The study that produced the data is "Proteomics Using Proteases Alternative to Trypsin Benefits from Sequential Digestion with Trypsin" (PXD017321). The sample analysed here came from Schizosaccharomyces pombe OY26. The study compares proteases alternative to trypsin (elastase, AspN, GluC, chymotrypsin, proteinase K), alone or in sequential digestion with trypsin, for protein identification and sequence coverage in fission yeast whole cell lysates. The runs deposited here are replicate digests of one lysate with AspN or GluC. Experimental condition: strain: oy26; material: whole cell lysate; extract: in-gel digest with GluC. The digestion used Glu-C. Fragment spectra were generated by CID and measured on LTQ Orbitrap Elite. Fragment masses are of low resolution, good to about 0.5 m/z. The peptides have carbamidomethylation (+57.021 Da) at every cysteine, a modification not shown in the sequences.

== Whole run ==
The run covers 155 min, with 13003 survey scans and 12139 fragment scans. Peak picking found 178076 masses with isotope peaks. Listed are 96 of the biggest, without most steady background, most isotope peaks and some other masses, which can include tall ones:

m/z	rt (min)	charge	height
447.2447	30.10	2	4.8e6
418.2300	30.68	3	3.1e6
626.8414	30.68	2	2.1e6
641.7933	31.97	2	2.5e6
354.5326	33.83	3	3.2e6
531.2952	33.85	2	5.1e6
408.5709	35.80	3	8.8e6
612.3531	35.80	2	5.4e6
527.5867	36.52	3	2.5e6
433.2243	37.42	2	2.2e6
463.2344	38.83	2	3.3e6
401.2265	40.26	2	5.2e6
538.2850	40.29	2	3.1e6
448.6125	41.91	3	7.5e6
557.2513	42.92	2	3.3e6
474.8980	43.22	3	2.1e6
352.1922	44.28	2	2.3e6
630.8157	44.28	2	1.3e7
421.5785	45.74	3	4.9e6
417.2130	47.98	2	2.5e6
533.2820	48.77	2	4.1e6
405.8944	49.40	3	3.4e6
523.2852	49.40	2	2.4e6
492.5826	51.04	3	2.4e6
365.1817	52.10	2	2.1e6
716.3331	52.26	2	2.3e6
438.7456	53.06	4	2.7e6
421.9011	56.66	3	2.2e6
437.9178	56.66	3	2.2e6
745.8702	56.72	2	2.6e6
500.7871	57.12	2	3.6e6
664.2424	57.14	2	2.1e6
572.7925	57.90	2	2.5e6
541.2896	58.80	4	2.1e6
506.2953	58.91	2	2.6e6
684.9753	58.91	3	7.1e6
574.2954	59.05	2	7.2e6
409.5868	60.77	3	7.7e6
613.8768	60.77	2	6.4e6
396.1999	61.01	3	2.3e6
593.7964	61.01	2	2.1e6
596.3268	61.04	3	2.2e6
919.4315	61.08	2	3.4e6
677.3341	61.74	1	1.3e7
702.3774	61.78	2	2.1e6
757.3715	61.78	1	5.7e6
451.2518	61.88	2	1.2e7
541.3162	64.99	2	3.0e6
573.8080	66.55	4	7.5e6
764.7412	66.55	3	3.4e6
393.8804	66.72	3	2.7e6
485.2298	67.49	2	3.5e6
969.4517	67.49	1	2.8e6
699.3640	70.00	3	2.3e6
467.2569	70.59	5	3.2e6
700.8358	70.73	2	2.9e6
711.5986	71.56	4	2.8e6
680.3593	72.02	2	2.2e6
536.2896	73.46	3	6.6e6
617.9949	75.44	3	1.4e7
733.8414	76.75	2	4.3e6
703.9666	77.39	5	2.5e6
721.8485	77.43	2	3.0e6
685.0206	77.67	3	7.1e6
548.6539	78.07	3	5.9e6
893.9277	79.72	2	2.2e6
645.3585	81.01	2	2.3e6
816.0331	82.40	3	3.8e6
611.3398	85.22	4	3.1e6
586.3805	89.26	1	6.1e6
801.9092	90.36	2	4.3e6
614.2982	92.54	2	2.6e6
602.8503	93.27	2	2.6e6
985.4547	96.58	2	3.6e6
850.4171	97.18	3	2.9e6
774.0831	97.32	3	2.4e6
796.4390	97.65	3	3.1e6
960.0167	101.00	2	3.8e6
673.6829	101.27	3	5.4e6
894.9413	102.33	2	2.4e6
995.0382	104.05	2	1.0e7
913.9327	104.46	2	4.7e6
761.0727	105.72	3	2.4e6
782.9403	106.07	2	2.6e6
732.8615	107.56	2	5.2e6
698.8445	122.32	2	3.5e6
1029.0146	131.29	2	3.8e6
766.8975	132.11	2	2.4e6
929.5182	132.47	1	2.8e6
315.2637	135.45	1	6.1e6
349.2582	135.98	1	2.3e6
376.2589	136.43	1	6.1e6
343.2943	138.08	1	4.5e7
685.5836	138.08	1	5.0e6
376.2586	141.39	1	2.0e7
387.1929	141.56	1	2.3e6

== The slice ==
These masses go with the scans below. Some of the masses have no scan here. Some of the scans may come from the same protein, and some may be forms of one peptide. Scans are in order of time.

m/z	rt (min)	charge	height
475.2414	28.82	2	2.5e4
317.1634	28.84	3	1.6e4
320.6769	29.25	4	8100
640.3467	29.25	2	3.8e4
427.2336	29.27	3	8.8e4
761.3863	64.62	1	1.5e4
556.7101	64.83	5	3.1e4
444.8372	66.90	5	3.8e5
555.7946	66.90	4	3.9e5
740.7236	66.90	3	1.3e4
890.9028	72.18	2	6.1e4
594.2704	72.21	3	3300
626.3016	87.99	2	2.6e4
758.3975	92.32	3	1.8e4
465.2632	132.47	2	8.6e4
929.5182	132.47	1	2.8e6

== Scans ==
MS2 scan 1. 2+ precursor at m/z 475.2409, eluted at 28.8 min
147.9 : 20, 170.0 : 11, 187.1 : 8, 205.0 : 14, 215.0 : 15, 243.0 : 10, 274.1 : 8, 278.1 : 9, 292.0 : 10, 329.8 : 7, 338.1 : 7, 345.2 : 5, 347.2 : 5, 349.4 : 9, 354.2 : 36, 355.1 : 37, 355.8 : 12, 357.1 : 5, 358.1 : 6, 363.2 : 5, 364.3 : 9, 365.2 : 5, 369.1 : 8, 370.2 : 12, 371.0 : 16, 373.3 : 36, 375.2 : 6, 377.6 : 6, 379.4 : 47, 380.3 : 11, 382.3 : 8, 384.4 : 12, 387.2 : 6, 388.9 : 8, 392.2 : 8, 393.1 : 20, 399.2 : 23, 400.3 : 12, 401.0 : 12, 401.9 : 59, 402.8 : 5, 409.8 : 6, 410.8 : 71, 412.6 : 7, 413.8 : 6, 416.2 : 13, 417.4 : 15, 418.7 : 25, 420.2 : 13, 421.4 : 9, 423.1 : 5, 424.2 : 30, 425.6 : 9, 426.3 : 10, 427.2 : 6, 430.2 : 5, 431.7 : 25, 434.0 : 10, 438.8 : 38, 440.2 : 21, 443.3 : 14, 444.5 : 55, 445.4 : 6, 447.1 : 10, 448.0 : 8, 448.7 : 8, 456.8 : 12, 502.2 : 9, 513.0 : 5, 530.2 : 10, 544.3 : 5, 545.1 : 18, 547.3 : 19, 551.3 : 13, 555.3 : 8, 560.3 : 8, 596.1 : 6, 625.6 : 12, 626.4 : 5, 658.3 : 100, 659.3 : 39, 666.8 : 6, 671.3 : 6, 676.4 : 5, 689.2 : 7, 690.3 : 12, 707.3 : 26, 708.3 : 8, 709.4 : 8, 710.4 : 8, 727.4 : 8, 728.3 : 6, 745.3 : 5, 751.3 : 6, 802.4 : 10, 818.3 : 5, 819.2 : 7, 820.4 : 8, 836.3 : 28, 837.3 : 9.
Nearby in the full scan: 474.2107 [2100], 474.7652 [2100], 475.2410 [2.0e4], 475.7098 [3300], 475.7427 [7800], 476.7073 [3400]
Annotation:
147.9 y1
205.0 y2
292.0 y3
420.2 y4
551.3 y5
707.3 y6
354.2 y6++
836.3 y7
418.7 y7++
243.0 b2
399.2 b3
530.2 b4
658.3 b5
745.3 b6
373.3 b6++
802.4 b7
401.9 b7++
274.1 y3-H2O
689.2 y6-H2O
818.3 y7-H2O
819.2 y7-NH3
382.3 b3-NH3
727.4 b6-H2O
215.0 a2
659.3 b5 iso1
708.3 y6 iso1
837.3 y7 iso1
Top hit: IERMKSGE
Confidence in the match: secure
From: L-2-aminoadipate reductase (lys1, P40976)

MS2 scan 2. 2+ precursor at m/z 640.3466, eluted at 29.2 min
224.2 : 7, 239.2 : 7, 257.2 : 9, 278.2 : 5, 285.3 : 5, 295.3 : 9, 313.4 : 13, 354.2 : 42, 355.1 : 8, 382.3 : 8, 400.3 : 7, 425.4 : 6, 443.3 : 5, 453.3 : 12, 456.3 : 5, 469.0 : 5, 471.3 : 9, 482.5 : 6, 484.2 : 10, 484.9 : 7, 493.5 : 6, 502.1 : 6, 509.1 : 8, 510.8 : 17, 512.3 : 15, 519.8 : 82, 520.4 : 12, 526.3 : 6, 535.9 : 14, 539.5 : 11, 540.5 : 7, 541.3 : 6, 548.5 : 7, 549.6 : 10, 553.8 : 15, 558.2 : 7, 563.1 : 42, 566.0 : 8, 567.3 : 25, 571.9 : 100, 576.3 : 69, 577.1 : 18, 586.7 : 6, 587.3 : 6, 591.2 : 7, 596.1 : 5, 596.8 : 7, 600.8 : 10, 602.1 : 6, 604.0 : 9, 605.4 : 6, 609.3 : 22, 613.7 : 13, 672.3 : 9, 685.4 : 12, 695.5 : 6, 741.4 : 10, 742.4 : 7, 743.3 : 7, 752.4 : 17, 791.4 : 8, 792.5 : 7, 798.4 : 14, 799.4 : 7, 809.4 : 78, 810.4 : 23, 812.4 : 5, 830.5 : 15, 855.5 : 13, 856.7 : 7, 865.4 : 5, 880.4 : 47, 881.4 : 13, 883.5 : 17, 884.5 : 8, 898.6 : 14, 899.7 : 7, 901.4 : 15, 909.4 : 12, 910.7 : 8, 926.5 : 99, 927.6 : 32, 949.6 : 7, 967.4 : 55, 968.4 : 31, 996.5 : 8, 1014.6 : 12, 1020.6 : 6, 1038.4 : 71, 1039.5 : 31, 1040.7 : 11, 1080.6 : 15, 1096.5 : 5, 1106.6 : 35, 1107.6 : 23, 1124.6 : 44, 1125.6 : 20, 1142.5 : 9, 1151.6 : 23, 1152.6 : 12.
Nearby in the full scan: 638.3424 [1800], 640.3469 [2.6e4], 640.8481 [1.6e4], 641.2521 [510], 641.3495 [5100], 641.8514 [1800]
Annotation:
257.2 y2
354.2 y3
752.4 y8
809.4 y9
880.4 y10
967.4 y11
484.2 y11++
1038.4 y12
519.8 y12++
1151.6 y13
576.3 y13++
400.3 b4
471.3 b5
741.4 b8
798.4 b9
855.5 b10
926.5 b11
1124.6 b13
563.1 b13++
791.4 y9-H2O
224.2 b2-H2O
295.3 b3-H2O
382.3 b4-H2O
453.3 b5-H2O
567.3 b7-H2O
909.4 b11-NH3
1106.6 b13-H2O
285.3 a3
443.3 a5
355.1 y3 iso1
799.4 b9 iso1
810.4 y9 iso1
856.7 b10 iso1
881.4 y10 iso1
927.6 b11 iso1
968.4 y11 iso1
1039.5 y12 iso1
1125.6 b13 iso1
1152.6 y13 iso1
Top hit: KLASAGGRGGAPTH
Confidence in the match: secure
From: L-2-aminoadipate reductase (lys1, P40976)

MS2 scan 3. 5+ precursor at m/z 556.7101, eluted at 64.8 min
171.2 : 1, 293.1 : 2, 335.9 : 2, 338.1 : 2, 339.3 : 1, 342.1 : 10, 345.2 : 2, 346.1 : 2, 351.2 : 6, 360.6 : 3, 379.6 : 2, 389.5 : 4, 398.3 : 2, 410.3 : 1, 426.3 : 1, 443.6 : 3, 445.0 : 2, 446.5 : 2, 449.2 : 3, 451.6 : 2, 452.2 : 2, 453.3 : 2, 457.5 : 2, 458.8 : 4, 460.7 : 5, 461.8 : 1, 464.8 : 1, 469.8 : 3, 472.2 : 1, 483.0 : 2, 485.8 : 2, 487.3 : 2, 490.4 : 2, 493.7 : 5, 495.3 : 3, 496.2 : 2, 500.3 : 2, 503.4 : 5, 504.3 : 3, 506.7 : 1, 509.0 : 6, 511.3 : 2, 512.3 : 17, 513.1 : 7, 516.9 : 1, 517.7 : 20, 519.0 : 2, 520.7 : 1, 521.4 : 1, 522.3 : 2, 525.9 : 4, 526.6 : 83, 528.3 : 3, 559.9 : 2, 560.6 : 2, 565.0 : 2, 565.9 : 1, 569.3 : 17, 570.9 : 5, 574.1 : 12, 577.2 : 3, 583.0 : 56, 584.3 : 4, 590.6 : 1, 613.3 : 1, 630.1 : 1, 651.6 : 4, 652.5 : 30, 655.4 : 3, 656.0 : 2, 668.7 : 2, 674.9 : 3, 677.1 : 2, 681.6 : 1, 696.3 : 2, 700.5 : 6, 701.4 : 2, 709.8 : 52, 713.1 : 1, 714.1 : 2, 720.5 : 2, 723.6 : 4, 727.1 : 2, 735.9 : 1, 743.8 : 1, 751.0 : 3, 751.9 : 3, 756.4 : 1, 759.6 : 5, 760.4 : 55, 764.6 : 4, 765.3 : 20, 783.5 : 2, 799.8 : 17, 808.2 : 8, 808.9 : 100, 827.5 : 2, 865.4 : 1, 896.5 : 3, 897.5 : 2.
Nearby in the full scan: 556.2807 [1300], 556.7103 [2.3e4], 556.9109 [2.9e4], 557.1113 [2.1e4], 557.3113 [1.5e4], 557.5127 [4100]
Annotation:
709.8 y12++
808.9 y14++
526.6 b9++
583.0 b10++
342.1 y3-H2O
Top hit: RLKSQTISHLPTDYSRPVPSRLVE
Confidence in the match: secure
From: L-2-aminoadipate reductase (lys1, P40976)

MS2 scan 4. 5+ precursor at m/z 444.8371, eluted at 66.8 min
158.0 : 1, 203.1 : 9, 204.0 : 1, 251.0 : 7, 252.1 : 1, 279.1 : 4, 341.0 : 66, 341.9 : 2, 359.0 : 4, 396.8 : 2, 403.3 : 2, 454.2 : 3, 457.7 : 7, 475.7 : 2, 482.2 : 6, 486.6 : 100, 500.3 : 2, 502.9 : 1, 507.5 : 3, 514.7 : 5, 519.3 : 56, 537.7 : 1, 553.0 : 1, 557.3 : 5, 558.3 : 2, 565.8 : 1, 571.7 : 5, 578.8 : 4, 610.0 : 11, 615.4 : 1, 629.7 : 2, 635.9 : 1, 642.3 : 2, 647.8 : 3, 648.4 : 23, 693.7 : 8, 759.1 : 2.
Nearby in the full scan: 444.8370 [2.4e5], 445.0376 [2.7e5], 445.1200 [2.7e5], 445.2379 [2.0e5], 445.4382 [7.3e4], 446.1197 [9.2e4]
Annotation:
403.3 y3
500.3 y4
557.3 y5
610.0 y16+++
648.4 y17+++
279.1 b2
482.2 y4-H2O
558.3 y5 iso1
Top hit: FMDDTSRSIIRNVKGPVRE
Confidence in the match: probable
From: Small ribosomal subunit protein eS28A (rps2801, P0CT79)

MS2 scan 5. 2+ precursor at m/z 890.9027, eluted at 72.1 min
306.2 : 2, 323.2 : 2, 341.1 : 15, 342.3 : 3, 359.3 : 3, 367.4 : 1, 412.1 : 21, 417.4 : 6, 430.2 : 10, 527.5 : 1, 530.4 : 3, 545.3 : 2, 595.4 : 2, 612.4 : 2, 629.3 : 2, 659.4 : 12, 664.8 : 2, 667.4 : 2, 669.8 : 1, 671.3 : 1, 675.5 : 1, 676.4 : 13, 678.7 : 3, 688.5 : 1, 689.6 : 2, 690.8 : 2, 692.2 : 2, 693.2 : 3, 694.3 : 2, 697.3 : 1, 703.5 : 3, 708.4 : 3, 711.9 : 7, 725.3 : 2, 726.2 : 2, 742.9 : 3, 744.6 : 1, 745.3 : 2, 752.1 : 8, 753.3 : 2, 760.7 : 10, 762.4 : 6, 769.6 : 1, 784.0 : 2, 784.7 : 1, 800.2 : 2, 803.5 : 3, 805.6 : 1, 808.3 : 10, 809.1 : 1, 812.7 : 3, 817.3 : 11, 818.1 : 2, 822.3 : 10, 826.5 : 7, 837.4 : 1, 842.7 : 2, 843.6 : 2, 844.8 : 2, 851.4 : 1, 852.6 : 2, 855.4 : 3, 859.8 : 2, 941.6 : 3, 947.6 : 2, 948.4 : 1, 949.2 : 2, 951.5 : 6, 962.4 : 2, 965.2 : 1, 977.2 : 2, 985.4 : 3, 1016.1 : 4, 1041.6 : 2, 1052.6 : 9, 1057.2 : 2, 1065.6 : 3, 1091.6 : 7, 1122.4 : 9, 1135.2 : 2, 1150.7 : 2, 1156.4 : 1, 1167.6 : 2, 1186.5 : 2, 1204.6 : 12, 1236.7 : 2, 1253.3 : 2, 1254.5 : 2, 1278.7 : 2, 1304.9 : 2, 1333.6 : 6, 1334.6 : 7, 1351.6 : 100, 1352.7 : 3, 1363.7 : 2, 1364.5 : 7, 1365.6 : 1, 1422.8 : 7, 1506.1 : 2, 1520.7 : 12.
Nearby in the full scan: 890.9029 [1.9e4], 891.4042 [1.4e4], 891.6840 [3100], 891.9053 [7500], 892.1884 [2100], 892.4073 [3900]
Annotation:
417.4 y3
545.3 y4
659.4 y5
822.3 y6
951.5 y7
1052.6 y8
1351.6 y11
676.4 y11++
1422.8 y12
711.9 y12++
762.4 y13++
826.5 y14++
359.3 b3
430.2 b4
1122.4 b10
1364.5 b12
1520.7 b13
760.7 b13++
1333.6 y11-H2O
1334.6 y11-NH3
341.1 b3-H2O
412.1 b4-H2O
808.3 b14-H2O++
817.3 b14++ or y14-H2O++
1352.7 y11 iso1
1365.6 b12 iso1
Top hit: (ac)-SQTAPSDTEYNQRLE
Confidence in the match: secure
From: L-2-aminoadipate reductase (lys1, P40976)

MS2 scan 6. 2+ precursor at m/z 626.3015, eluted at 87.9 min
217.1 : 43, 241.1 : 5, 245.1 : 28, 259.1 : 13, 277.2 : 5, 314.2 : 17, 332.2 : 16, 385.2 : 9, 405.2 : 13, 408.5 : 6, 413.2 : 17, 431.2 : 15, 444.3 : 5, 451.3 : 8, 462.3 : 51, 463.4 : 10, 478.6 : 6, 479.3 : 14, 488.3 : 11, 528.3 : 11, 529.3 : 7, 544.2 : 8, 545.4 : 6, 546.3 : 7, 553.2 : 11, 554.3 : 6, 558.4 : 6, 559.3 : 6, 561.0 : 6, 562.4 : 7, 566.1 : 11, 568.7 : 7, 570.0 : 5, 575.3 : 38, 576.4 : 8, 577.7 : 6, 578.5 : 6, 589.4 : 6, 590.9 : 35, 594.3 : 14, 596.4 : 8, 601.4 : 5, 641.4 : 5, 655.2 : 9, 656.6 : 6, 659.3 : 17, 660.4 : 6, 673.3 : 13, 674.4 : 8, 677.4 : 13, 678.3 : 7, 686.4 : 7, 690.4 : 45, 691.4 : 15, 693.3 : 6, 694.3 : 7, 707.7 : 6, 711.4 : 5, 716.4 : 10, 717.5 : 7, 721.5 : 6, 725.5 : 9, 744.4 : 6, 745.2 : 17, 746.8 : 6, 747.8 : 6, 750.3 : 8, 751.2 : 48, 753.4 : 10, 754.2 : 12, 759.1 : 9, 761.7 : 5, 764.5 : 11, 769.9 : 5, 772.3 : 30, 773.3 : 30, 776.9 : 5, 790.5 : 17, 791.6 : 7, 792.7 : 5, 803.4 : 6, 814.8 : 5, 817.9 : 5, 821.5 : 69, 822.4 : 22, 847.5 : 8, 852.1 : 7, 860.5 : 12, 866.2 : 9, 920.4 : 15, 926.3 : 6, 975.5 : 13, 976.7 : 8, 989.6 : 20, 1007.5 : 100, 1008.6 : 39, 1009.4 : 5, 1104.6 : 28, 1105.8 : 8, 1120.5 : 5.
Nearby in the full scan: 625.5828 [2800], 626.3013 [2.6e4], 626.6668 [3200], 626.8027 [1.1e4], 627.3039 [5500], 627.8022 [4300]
Annotation:
277.2 y2
405.2 y3
462.3 y4
575.3 y5
690.4 y6
821.5 y7
920.4 y8
1007.5 y9
1120.5 y10
245.1 b2
332.2 b3
431.2 b4
562.4 b5
677.4 b6
790.5 b7
847.5 b8
975.5 b9
488.3 b9++
1104.6 b10
444.3 y4-H2O
558.4 y5-NH3
673.3 y6-NH3
803.4 y7-H2O
314.2 b3-H2O
413.2 b4-H2O
544.2 b5-H2O
659.3 b6-H2O
217.1 a2
463.4 y4 iso1
576.4 y5 iso1
660.4 b6-H2O iso1
678.3 b6 iso1
691.4 y6 iso1
791.6 b7 iso1
822.4 y7 iso1
1008.6 y9 iso1
1105.8 b10 iso1
Top hit: MISVMDIGKEE
Confidence in the match: secure
From: L-2-aminoadipate reductase (lys1, P40976)

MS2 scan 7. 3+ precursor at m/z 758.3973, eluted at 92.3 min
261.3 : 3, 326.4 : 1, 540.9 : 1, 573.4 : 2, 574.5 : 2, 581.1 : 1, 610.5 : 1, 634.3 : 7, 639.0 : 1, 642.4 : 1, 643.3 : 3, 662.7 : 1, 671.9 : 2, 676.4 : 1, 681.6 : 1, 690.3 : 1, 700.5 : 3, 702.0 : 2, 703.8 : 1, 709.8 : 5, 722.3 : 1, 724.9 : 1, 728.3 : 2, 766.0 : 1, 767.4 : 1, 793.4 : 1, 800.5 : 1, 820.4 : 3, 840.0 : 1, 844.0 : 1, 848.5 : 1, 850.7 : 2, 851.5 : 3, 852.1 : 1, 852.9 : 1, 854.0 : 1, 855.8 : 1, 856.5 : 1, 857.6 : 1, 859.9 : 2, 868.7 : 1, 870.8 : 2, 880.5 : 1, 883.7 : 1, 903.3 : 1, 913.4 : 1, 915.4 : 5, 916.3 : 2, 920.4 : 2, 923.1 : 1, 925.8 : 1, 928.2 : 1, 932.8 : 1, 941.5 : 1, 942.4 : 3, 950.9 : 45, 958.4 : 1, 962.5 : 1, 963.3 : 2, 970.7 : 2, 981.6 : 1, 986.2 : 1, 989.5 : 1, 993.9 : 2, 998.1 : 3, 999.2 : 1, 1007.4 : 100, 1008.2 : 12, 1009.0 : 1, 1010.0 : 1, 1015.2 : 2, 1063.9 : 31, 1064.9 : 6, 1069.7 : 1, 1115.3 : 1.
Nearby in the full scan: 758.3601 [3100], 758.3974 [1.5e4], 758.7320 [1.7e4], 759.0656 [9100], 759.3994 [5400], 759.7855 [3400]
Annotation:
261.3 y2
573.4 y6
700.5 b12++
950.9 b18++
1007.4 b19++
671.9 b19+++
1063.9 b20++
998.1 b19-H2O++
Top hit: ILKRDASWTNVDVSN(deam)GAAILE
Confidence in the match: probable
From: L-2-aminoadipate reductase (lys1, P40976)

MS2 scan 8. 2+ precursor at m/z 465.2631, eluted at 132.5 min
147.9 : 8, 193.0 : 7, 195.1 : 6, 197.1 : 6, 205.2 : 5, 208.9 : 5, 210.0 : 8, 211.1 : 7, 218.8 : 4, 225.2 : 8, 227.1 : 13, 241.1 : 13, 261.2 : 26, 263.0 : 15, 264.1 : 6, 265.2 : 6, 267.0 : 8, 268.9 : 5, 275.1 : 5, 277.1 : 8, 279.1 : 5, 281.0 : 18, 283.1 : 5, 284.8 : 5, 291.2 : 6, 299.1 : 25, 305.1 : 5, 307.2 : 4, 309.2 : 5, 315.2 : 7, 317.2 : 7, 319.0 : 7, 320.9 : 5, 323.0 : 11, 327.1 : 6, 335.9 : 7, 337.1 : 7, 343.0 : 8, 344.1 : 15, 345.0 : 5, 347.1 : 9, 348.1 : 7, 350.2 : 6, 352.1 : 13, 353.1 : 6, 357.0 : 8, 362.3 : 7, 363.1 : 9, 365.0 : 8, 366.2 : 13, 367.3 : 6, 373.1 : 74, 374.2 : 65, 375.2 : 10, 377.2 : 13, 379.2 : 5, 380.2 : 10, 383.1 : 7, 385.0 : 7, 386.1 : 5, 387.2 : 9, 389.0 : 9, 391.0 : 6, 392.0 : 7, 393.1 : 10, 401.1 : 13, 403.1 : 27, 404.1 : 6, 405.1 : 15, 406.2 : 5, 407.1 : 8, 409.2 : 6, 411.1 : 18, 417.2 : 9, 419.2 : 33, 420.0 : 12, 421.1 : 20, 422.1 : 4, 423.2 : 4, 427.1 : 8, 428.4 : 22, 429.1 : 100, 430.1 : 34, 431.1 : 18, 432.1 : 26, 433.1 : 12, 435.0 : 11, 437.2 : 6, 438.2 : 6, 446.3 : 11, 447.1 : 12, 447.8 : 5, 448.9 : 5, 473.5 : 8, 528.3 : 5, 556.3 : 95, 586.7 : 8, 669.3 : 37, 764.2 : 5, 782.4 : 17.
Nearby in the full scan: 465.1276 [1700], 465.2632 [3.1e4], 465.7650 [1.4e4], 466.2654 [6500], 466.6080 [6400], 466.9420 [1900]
Annotation:
147.9 y1
261.2 y2
344.1 b3
556.3 b5
669.3 b6
782.4 b7
Top hit: DDILVLLE
Confidence in the match: secure
From: Small ribosomal subunit protein eS28A (rps2801, P0CT79)

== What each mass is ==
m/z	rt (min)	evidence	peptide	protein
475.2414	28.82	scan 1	IERMKSGE	lys1
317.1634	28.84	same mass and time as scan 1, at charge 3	IERMKSGE	lys1
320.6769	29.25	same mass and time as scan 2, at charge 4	KLASAGGRGGAPTH	lys1
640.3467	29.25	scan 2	KLASAGGRGGAPTH	lys1
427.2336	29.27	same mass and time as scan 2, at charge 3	KLASAGGRGGAPTH	lys1
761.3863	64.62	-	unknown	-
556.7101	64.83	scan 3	RLKSQTISHLPTDYSRPVPSRLVE	lys1
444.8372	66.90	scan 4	FMDDTSRSIIRNVKGPVRE	rps2801
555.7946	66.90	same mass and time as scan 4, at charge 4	FMDDTSRSIIRNVKGPVRE	rps2801
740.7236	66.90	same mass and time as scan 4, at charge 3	FMDDTSRSIIRNVKGPVRE	rps2801
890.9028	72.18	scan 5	(ac)-SQTAPSDTEYNQRLE	lys1
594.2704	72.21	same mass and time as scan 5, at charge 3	(ac)-SQTAPSDTEYNQRLE	lys1
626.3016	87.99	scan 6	MISVMDIGKEE	lys1
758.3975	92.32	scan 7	ILKRDASWTNVDVSN(deam)GAAILE	lys1
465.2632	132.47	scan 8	DDILVLLE	rps2801
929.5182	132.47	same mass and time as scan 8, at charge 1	DDILVLLE	rps2801

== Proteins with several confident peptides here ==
- Scans 1, 2, 3, 5, 6 and 7: 6 peptides of L-2-aminoadipate reductase (lys1, P40976). These scans cover residues 2-16, 21-44, 952-970, 1348-1368 and 1406-1419 of its 1419 residues.
- Scans 4 and 8: 2 peptides of Small ribosomal subunit protein eS28A (rps2801, P0CT79). These scans cover residues 33-59 of its 68 residues.